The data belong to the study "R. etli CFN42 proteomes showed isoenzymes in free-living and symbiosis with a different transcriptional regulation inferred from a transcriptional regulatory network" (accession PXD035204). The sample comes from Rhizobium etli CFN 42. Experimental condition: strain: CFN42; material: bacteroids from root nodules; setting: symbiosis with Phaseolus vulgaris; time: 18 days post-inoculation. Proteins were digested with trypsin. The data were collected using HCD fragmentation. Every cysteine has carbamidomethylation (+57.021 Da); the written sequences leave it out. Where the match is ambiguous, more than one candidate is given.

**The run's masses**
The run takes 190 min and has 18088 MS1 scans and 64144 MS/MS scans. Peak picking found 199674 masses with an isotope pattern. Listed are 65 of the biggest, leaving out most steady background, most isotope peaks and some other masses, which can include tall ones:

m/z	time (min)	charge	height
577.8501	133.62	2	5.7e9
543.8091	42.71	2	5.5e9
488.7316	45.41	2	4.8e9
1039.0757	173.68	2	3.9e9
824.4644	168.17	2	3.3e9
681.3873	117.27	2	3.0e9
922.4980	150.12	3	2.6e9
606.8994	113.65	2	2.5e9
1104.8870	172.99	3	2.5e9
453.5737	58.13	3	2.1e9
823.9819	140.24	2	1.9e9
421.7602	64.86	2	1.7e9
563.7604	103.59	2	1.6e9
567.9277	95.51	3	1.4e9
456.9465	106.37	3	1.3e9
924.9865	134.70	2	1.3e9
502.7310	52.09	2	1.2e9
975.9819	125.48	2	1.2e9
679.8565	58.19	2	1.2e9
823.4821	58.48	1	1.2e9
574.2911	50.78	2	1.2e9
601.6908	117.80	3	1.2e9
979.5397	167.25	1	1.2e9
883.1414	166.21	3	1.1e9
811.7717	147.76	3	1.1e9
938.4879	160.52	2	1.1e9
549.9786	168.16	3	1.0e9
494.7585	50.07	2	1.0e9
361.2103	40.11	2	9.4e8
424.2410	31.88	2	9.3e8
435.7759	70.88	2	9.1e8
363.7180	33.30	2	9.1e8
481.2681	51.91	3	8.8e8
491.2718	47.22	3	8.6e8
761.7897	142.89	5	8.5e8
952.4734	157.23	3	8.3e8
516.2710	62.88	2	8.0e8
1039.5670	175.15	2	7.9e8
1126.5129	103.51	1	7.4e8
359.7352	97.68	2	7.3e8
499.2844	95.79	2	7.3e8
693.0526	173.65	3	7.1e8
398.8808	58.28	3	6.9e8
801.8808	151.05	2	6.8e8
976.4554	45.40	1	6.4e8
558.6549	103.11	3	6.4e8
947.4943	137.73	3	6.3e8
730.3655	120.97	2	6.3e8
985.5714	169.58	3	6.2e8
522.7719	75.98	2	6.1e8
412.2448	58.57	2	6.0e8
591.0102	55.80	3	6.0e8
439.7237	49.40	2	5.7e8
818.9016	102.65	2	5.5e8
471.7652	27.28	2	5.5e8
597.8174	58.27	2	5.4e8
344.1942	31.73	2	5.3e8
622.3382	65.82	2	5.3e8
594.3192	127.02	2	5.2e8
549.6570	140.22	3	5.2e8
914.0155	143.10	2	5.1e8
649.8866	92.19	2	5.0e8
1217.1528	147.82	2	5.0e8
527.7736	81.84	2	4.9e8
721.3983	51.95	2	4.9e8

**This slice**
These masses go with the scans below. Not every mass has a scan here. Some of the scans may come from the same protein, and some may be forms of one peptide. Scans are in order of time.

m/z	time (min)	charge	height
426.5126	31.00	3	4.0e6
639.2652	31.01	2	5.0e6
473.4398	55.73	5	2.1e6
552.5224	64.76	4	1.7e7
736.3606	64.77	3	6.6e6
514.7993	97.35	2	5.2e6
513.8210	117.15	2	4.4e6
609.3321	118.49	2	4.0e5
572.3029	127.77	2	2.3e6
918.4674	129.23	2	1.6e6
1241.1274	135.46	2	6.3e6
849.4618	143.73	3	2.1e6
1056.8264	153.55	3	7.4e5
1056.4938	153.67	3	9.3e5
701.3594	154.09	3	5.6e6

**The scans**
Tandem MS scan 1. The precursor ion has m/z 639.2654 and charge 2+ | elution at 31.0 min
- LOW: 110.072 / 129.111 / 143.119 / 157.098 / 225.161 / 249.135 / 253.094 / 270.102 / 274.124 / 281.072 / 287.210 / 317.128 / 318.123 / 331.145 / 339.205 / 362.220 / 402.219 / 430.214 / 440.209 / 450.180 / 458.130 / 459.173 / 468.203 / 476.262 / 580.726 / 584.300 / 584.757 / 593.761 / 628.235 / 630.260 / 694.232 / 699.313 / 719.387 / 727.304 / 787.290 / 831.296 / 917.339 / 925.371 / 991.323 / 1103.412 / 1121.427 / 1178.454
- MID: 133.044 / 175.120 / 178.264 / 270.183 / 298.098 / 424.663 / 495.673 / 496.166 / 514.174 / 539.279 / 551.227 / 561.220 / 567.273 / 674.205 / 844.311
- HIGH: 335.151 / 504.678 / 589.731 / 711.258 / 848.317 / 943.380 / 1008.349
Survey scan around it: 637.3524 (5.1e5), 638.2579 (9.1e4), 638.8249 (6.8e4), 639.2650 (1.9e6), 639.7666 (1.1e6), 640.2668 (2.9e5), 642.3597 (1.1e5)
Candidate: VGICHCTDCR (confidence 99%)
Annotated peaks: {"H immonium": 110.07, "C(cam) immonium": 133.04, "b(2)": 157.10, "y(1)": 175.12, "int. CH-CO": 270.10, "b(3)": 270.18, "int. IC": 274.12, "int. CH": 298.10, "y(2)-NH3": 318.12, "int. GIC": 331.15, "y(2)": 335.15, "a(4)": 402.22, "y(6)++": 424.66, "b(4)": 430.21, "y(3)": 450.18, "int. CHC": 458.13, "int. GICH": 468.20, "y(7)-H2O++": 495.67, "y(7)-NH3++": 496.17, "y(7)++": 504.68, "int. HCTD": 514.17, "a(5)": 539.28, "y(4)": 551.23, "y(8)++": 561.22, "b(5)": 567.27, "y(9)-H2O++": 580.73, "y(9)++": 589.73, "prec-H2O++": 630.26, "y(5)-NH3": 694.23, "a(6)": 699.31, "y(5)": 711.26, "b(6)": 727.30, "y(6)-NH3": 831.30, "y(6)": 848.32, "b(8)-H2O": 925.37, "b(8)": 943.38, "y(7)-NH3": 991.32, "y(7)": 1008.35, "b(9)": 1103.41, "y(8)": 1121.43, "y(9)": 1178.45}

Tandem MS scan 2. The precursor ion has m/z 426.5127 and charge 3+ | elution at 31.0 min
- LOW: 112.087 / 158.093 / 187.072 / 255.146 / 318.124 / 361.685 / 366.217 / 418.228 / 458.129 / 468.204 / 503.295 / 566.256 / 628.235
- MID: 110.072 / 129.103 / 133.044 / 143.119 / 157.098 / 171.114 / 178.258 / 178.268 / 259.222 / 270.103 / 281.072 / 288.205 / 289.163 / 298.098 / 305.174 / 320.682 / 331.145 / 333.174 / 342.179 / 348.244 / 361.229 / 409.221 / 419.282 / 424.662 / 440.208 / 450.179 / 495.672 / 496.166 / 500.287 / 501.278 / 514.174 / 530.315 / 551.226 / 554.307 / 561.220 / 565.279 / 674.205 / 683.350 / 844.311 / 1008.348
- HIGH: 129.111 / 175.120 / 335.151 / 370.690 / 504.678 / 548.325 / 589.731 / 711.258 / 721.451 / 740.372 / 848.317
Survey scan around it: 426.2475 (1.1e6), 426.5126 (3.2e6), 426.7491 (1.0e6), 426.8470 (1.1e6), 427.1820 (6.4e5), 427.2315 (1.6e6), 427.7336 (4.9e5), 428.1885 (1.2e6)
Same neutral mass as scan 1, at another charge and at about the same time. The peaks in common include that scan's y(4), y(5), y(6), y(6)++, y(7), y(7)++, y(8)++ and y(9)++.
Candidate: VGICHCTDCR (confidence 99%)
Annotated peaks: {"H immonium": 110.07, "R-NH3 immonium": 112.09, "a(2)": 129.10, "C(cam) immonium": 133.04, "int. GI-CO": 143.12, "b(2)": 157.10, "y(1)-NH3": 158.09, "int. GI": 171.11, "y(1)": 175.12, "int. CH-CO": 270.10, "int. CH": 298.10, "y(2)-NH3": 318.12, "int. GIC": 331.15, "y(2)": 335.15, "y(6)++": 424.66, "y(3)": 450.18, "int. CHC": 458.13, "int. GICH": 468.20, "y(7)-H2O++": 495.67, "y(7)-NH3++": 496.17, "y(7)++": 504.68, "int. HCTD": 514.17, "y(4)": 551.23, "y(8)++": 561.22, "y(9)++": 589.73, "y(5)": 711.26, "y(6)": 848.32, "y(7)": 1008.35}

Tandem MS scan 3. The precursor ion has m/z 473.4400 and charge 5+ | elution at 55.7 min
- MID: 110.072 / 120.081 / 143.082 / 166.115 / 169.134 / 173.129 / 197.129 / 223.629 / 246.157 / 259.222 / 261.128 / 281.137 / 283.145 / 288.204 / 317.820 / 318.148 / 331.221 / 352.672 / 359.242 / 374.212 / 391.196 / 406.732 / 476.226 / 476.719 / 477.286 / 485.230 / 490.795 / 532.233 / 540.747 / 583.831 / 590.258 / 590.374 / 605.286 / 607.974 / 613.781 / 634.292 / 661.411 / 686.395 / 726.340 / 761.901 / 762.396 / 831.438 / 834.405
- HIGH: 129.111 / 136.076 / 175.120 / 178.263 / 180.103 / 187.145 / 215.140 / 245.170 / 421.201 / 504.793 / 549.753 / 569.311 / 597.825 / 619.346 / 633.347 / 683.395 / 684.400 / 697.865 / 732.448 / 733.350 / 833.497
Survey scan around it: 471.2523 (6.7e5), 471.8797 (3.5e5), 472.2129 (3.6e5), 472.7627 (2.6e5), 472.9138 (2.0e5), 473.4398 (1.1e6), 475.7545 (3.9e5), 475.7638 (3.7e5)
Candidate: REAWLRPVEGAEQHEEDRR (confidence 99%)
Annotated peaks: {"H immonium": 110.07, "y(2)++": 166.12, "y(1)": 175.12, "y(3)++": 223.63, "y(6)+++": 281.14, "y(2)": 331.22, "y(5)++": 352.67, "b(6)++": 406.73, "y(6)++": 421.20, "y(7)-H2O++": 476.23, "y(7)-NH3++": 476.72, "y(7)++": 485.23, "b(8)++": 504.79, "y(8)-H2O++": 540.75, "y(8)++": 549.75, "b(9)++": 569.31, "b(10)++": 597.83, "y(10)++": 613.78, "b(11)++": 633.35, "b(12)++": 697.87, "b(13)++": 761.90, "b(13)++ isotope": 762.40}

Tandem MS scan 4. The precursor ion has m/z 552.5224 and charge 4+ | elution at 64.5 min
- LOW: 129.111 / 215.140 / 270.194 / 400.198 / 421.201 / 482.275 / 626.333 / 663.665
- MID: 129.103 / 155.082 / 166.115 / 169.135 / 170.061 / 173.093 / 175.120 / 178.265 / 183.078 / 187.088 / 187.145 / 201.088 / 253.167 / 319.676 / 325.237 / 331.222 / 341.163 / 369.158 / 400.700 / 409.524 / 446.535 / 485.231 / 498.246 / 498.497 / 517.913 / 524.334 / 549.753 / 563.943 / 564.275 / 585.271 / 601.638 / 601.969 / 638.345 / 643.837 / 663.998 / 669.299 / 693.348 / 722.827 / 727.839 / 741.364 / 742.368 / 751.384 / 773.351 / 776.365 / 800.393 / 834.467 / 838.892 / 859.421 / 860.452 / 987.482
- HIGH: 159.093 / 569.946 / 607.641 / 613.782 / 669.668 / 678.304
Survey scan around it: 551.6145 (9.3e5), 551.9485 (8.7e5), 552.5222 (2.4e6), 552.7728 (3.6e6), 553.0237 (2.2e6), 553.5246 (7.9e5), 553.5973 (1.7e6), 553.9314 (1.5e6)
Compared with scan 3, the neutral mass is about 156.10 Da lighter. Shared peaks include scan 3's y(1), y(2), y(2)++, y(6)++, y(7)++, y(8)++ and y(10)++.
Candidate: EAWLRPVEGAEQHEEDRR (confidence 99%)
Annotated peaks: {"W immonium": 159.09, "y(2)++": 166.12, "a(2)": 173.09, "y(1)": 175.12, "b(2)-H2O": 183.08, "b(2)": 201.09, "int. LR": 270.19, "b(5)-H2O++": 319.68, "y(2)": 331.22, "b(3)-H2O": 369.16, "y(10)+++": 409.52, "y(6)++": 421.20, "int. RPVE": 482.28, "y(7)++": 485.23, "y(13)+++": 517.91, "y(8)++": 549.75, "y(14)+++": 569.95, "y(9)++": 585.27, "y(15)+++": 607.64, "y(10)++": 613.78, "b(5)-H2O": 638.35, "y(11)-H2O++": 669.30, "y(16)+++": 669.67, "y(11)++": 678.30, "y(17)+++": 693.35, "y(12)++": 727.84, "y(13)++": 776.37, "b(7)-H2O": 834.47}

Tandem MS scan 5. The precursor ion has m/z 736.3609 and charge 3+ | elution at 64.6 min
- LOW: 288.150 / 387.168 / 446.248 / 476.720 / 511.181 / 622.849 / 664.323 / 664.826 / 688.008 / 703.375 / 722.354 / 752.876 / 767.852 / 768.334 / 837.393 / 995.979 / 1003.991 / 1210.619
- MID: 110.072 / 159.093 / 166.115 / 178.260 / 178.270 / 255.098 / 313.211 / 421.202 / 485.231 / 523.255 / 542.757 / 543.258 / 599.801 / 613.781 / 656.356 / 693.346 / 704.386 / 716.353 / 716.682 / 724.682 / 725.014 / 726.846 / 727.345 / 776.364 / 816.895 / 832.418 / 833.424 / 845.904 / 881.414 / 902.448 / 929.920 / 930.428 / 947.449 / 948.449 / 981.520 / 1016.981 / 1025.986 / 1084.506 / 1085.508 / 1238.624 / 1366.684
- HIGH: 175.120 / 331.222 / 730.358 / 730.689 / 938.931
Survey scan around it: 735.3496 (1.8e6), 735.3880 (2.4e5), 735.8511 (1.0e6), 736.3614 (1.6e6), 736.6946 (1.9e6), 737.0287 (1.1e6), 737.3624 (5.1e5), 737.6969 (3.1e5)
Same neutral mass as scan 4, in a different charge state and at about the same time. Recurring here: that scan's y(1), y(2), y(2)++, y(6)++, y(7)++, y(10)++, y(13)++ and y(17)+++.
Candidate: EAWLRPVEGAEQHEEDRR (confidence 99%)
Annotated peaks: {"H immonium": 110.07, "W immonium": 159.09, "y(2)++": 166.12, "y(1)": 175.12, "y(4)++": 288.15, "y(2)-H2O": 313.21, "y(2)": 331.22, "b(3)": 387.17, "y(6)++": 421.20, "y(3)": 446.25, "y(7)-NH3++": 476.72, "y(7)++": 485.23, "int. HEED": 511.18, "y(10)++": 613.78, "b(5)": 656.36, "y(17)+++": 693.35, "prec-H2O+++": 730.36, "prec-NH3+++": 730.69, "y(13)-NH3++": 767.85, "y(13)++": 776.36, "b(14)++": 816.90, "y(14)-NH3++": 845.90, "b(15)++": 881.41, "y(15)-NH3++": 902.45, "b(16)-H2O++": 929.92, "b(16)-H2O++ isotope": 930.43, "b(16)++": 938.93, "b(8)": 981.52, "y(16)++": 1003.99, "b(17)++": 1016.98, "a(11)": 1210.62, "b(11)": 1238.62, "b(12)": 1366.68}

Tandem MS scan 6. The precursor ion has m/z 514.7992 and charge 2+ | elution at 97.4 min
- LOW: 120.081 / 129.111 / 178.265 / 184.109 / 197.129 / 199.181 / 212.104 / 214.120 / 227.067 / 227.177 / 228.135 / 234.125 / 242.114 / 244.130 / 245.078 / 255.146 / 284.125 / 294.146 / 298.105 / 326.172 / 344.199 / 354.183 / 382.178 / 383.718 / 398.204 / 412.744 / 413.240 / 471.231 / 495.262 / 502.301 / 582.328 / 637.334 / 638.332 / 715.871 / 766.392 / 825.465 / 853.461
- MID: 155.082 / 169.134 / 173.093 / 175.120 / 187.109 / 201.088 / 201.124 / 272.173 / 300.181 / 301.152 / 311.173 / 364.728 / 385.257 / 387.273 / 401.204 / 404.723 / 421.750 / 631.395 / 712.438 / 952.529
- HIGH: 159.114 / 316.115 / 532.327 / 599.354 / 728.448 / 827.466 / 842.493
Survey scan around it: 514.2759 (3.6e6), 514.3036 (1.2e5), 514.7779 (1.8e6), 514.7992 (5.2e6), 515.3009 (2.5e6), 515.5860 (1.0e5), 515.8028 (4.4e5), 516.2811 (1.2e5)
Candidate: SVNPVFIPR (confidence 99%)
Annotated peaks: {"F immonium": 120.08, "a(2)": 159.11, "int. PV-CO": 169.13, "y(1)": 175.12, "int. NP-CO": 184.11, "b(2)": 187.11, "int. PV": 197.13, "int. NP": 212.10, "int. VN": 214.12, "y(2)-NH3": 255.15, "y(2)": 272.17, "b(3)-NH3": 284.13, "b(3)": 301.15, "int. VNP": 311.17, "int. PVF": 344.20, "y(6)++": 364.73, "y(3)": 385.26, "b(4)": 398.20, "y(7)-NH3++": 413.24, "y(7)++": 421.75, "y(4)": 532.33, "y(5)": 631.40, "y(6)": 728.45, "y(7)-NH3": 825.47, "y(7)": 842.49}
Likely also present: AEDIPDLVR, charge 2, m/z 514.28; its peaks: b(2) 201.09, b(3) 316.12, y(3) 387.27, y(4) 502.30, y(5) 599.35, y(6) 712.44, y(7) 827.47

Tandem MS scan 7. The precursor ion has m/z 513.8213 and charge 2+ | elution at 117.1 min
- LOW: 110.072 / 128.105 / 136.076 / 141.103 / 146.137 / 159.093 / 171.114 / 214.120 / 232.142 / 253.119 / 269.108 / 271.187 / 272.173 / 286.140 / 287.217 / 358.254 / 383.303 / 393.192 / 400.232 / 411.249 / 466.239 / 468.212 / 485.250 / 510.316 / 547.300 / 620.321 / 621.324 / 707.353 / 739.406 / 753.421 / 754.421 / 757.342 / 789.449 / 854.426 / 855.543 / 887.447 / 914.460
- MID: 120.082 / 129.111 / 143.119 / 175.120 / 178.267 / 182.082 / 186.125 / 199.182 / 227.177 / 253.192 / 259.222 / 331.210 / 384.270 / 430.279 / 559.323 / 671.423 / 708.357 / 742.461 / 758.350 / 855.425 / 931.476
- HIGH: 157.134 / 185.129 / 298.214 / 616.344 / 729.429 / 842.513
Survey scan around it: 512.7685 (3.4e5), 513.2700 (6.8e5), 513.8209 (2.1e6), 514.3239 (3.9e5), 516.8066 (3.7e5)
Candidate: AILLGEVVGR (confidence 99%)
Annotated peaks: {"int. LG-CO": 143.12, "a(2)": 157.13, "int. LG": 171.11, "y(1)": 175.12, "b(2)": 185.13, "int. IL-CO": 199.18, "int. IL": 227.18, "y(2)": 232.14, "int. GEV": 286.14, "b(3)": 298.21, "y(3)": 331.21, "y(4)": 430.28, "y(5)": 559.32, "y(6)": 616.34, "y(7)": 729.43, "y(8)": 842.51}

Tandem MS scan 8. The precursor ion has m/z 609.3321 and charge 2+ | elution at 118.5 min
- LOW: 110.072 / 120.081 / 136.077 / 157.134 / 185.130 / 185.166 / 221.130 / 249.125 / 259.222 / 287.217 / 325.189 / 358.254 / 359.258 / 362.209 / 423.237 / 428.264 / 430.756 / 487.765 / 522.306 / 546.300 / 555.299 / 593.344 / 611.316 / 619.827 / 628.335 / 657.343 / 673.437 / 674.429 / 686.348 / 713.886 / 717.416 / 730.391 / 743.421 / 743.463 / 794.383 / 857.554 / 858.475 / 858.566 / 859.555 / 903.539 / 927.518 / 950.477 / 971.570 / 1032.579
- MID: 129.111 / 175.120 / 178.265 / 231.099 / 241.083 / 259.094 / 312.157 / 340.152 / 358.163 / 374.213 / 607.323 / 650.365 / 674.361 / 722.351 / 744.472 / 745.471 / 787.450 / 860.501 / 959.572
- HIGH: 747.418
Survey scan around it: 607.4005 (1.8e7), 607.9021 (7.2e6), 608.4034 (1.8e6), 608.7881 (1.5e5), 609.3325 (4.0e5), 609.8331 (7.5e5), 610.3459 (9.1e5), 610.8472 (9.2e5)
Candidate: EEVLPGAVFTR (confidence 99%)
Annotated peaks: {"F immonium": 120.08, "y(1)": 175.12, "int. FT-CO": 221.13, "a(2)": 231.10, "b(2)-H2O": 241.08, "int. FT": 249.13, "b(2)": 259.09, "int. PGAV": 325.19, "b(3)-H2O": 340.15, "b(3)": 358.16, "y(7)++": 374.21, "y(3)": 423.24, "y(8)++": 430.76, "y(4)": 522.31, "y(5)": 593.34, "y(6)": 650.37, "y(7)-NH3": 730.39, "y(7)": 747.42, "y(8)": 860.50, "y(9)": 959.57}

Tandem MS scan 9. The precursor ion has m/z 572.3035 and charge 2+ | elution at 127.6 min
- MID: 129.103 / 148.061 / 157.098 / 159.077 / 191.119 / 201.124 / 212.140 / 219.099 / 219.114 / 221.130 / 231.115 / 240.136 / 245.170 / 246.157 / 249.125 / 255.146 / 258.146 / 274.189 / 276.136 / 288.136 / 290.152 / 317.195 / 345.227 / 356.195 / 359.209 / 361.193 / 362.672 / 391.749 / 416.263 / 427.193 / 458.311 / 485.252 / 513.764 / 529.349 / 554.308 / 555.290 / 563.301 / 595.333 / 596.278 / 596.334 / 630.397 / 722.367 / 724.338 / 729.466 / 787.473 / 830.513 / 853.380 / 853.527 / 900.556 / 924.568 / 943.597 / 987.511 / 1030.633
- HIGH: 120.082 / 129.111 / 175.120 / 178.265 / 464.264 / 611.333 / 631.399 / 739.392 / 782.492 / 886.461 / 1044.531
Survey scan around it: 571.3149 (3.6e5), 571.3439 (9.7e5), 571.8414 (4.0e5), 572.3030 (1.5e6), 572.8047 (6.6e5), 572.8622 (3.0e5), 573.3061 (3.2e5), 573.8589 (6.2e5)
Candidate: VGTFQFFAAR (confidence 99%)
Annotated peaks: {"F immonium": 120.08, "a(2)": 129.10, "b(2)": 157.10, "int. GT": 159.08, "y(1)": 175.12, "int. FA-CO": 191.12, "int. FA": 219.11, "int. TF-CO": 221.13, "int. TF-H2O": 231.12, "b(3)-H2O": 240.14, "y(2)": 246.16, "int. TF": 249.13, "b(3)": 258.15, "int. FQ": 276.14, "int. FAA": 290.15, "y(3)": 317.20, "y(4)": 464.26, "y(8)-H2O++": 485.25, "y(9)-H2O++": 513.76, "prec-H2O++": 563.30, "y(5)": 611.33, "y(6)-NH3": 722.37, "y(6)": 739.39, "y(7)": 886.46, "y(8)": 987.51, "y(9)": 1044.53}

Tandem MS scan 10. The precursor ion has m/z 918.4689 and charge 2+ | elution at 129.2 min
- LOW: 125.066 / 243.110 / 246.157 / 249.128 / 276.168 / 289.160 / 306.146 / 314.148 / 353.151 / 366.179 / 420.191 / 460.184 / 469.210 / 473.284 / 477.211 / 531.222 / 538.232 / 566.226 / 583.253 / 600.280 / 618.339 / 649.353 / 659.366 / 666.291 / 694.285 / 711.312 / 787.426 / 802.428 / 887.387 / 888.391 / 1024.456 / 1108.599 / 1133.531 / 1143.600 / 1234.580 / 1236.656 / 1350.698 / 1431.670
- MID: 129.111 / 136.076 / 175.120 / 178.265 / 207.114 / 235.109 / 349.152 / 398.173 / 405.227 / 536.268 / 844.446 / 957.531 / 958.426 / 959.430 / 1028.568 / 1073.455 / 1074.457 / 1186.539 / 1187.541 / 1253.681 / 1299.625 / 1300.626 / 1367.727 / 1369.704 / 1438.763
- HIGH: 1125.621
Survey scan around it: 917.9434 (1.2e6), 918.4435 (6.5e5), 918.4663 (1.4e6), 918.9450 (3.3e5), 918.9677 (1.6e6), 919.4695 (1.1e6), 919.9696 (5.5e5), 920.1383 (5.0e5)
Candidate: YAYANQPAIGQWNLAR (confidence 99%)
Annotated peaks: {"Y immonium": 136.08, "y(1)": 175.12, "a(2)": 207.11, "b(2)": 235.11, "int. NQ": 243.11, "y(2)": 246.16, "int. AYA": 306.15, "int. ANQ": 314.15, "int. YAN": 349.15, "b(3)": 398.17, "int. AYAN": 420.19, "b(4)": 469.21, "y(4)": 473.28, "int. YANQ": 477.21, "b(5)-NH3": 566.23, "b(5)": 583.25, "y(5)": 659.37, "b(6)-NH3": 694.29, "b(6)": 711.31, "y(6)": 787.43, "y(7)": 844.45, "y(8)": 957.53, "y(9)": 1028.57, "y(10)-NH3": 1108.60, "y(10)": 1125.62, "y(11)-NH3": 1236.66, "y(11)": 1253.68, "y(12)-NH3": 1350.70, "y(12)": 1367.73, "y(13)": 1438.76}

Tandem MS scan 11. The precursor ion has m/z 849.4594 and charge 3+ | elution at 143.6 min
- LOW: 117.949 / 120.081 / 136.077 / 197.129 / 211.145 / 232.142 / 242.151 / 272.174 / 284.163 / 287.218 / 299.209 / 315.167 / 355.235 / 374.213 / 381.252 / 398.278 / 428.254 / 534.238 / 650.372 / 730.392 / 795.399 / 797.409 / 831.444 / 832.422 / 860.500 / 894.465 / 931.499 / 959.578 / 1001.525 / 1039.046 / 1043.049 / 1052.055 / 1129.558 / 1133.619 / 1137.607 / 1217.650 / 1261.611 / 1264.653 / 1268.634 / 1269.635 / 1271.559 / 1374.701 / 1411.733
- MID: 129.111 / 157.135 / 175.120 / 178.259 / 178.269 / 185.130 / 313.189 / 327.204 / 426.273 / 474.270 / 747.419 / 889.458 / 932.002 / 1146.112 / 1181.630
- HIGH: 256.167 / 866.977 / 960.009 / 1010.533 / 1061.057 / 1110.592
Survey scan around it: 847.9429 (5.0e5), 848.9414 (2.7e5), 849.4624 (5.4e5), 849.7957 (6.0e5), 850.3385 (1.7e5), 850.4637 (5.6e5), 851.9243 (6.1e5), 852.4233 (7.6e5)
Compared with scan 8, this peptide measures about 1328.71 Da heavier. Shared peaks include that scan's y(1), y(7), y(7)++, y(8) and y(9).
Candidate: ALAAVTTGEPVYREEVLPGAVFTR (confidence 99%)
Annotated peaks: {"F immonium": 120.08, "Y immonium": 136.08, "a(2)": 157.14, "y(1)": 175.12, "b(2)": 185.13, "int. PV": 197.13, "int. LP": 211.15, "int. AAV": 242.15, "b(3)": 256.17, "a(4)": 299.21, "b(4)": 327.20, "int. LAAV": 355.24, "y(7)++": 374.21, "a(5)": 398.28, "b(5)": 426.27, "y(7)-NH3": 730.39, "y(7)": 747.42, "y(8)": 860.50, "y(15)++": 866.98, "y(16)++": 931.50, "y(16)++ isotope": 932.00, "y(9)": 959.58, "y(17)++": 960.01, "y(18)-H2O++": 1001.53, "y(18)++": 1010.53, "y(19)-H2O++": 1052.06, "y(19)++": 1061.06, "y(20)++": 1110.59, "y(21)-NH3++": 1137.61, "y(21)++": 1146.11, "y(22)++": 1181.63, "y(11)": 1217.65}

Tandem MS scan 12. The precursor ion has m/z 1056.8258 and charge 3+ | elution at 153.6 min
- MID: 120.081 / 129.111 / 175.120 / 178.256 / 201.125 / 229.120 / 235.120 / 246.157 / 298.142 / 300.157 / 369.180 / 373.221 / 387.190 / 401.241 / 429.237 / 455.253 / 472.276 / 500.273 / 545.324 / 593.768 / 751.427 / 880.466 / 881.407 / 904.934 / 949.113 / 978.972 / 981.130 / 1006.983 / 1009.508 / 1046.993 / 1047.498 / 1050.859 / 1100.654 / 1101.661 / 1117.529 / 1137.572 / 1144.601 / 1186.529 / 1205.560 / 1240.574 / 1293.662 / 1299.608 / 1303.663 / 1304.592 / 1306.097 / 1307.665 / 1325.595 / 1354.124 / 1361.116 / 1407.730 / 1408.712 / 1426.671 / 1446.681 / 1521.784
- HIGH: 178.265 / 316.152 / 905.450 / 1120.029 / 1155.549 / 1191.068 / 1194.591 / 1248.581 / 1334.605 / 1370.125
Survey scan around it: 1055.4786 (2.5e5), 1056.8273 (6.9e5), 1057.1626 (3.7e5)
Candidate: LSDLAGDDAAEPGFATSFREPDSSGEWLAR with an M+1 precursor (confidence 99%)
Annotated peaks: {"F immonium": 120.08, "y(1)": 175.12, "b(2)": 201.13, "int. DL": 229.12, "y(2)": 246.16, "b(3)-H2O": 298.14, "int. DLA": 300.16, "b(3)": 316.15, "int. AAEP": 369.18, "int. SDLA": 387.19, "a(4)": 401.24, "b(4)": 429.24, "a(5)": 472.28, "b(5)": 500.27, "y(4)": 545.32, "y(16)++": 904.93, "y(8)": 905.45, "y(18)++": 1006.98, "y(19)-NH3++": 1046.99, "y(19)-NH3++ isotope": 1047.50, "y(10)": 1117.53, "y(20)++": 1120.03, "y(21)++": 1155.55, "y(22)++": 1191.07, "y(23)++": 1248.58, "y(24)++": 1306.10, "y(25)-H2O++": 1325.60, "y(25)++": 1334.61, "y(26)-H2O++": 1361.12, "y(26)++": 1370.13, "y(27)++": 1426.67}

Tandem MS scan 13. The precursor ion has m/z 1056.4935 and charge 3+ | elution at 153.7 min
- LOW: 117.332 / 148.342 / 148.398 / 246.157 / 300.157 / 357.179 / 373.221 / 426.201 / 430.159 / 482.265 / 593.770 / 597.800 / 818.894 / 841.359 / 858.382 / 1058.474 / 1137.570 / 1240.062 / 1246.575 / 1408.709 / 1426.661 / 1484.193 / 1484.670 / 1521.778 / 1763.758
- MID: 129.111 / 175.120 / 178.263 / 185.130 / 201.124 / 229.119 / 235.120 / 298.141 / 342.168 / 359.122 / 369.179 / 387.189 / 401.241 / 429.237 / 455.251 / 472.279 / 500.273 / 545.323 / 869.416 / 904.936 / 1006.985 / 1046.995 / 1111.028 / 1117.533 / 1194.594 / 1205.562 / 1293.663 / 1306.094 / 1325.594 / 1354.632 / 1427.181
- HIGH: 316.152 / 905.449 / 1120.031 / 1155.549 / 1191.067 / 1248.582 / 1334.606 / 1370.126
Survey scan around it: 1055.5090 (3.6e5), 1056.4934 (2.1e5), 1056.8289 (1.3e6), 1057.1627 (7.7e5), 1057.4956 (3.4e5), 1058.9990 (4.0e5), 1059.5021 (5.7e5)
Candidate: LSDLAGDDAAEPGFATSFREPDSSGEWLAR (confidence 99%)
Annotated peaks: {"y(1)": 175.12, "int. LA": 185.13, "b(2)": 201.12, "int. DL": 229.12, "y(2)": 246.16, "b(3)-H2O": 298.14, "int. DLA": 300.16, "b(3)": 316.15, "int. DLAG": 357.18, "int. AGDD": 359.12, "int. AAEP": 369.18, "int. SDLA": 387.19, "a(4)": 401.24, "b(4)": 429.24, "a(5)": 472.28, "b(5)-H2O": 482.27, "b(5)": 500.27, "y(4)": 545.32, "y(14)++": 818.89, "b(9)": 858.38, "y(15)++": 869.42, "y(16)++": 904.94, "y(8)": 905.45, "y(18)++": 1006.99, "y(19)-NH3++": 1047.00, "b(11)": 1058.47, "y(20)-H2O++": 1111.03, "y(10)": 1117.53, "y(20)++": 1120.03, "y(21)++": 1155.55, "y(22)++": 1191.07, "y(23)-NH3++": 1240.06, "y(11)": 1246.58, "y(23)++": 1248.58, "y(24)++": 1306.09, "y(25)-H2O++": 1325.59, "y(25)++": 1334.61, "y(26)++": 1370.13, "y(27)++": 1426.66, "y(28)++": 1484.19}

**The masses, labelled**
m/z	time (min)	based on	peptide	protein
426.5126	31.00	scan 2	VGICHCTDCR	Hypothetical conserved protein (Q2K045)
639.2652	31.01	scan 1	VGICHCTDCR	Hypothetical conserved protein (Q2K045)
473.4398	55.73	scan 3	REAWLRPVEGAEQHEEDRR	Hypothetical conserved protein (Q2K045)
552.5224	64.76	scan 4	EAWLRPVEGAEQHEEDRR	Hypothetical conserved protein (Q2K045)
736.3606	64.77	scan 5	EAWLRPVEGAEQHEEDRR	Hypothetical conserved protein (Q2K045)
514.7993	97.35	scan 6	SVNPVFIPR	ydiU
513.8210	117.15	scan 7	AILLGEVVGR	ydiU
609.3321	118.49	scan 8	EEVLPGAVFTR	ydiU
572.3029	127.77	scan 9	VGTFQFFAAR	ydiU
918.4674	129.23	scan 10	YAYANQPAIGQWNLAR	ydiU
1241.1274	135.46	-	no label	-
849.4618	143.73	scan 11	ALAAVTTGEPVYREEVLPGAVFTR	ydiU
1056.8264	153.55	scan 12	LSDLAGDDAAEPGFATSFREPDSSGEWLAR with an M+1 precursor	ydiU
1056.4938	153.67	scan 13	LSDLAGDDAAEPGFATSFREPDSSGEWLAR	ydiU
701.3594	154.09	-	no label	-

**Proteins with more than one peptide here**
- Scans 1, 2, 3, 4 and 5: 3 peptides of Hypothetical conserved protein (RHE_PE00053, Q2K045). These scans cover residues 24-33 and 106-124 of its 124 residues.
- Scans 6, 7, 8, 9, 10, 11, 12 and 13: 7 peptides of Protein nucleotidyltransferase YdiU (ydiU, Q2KAV8). These scans cover residues 100-109, 159-182, 190-199, 293-308, 385-414 and 435-443 of its 500 residues.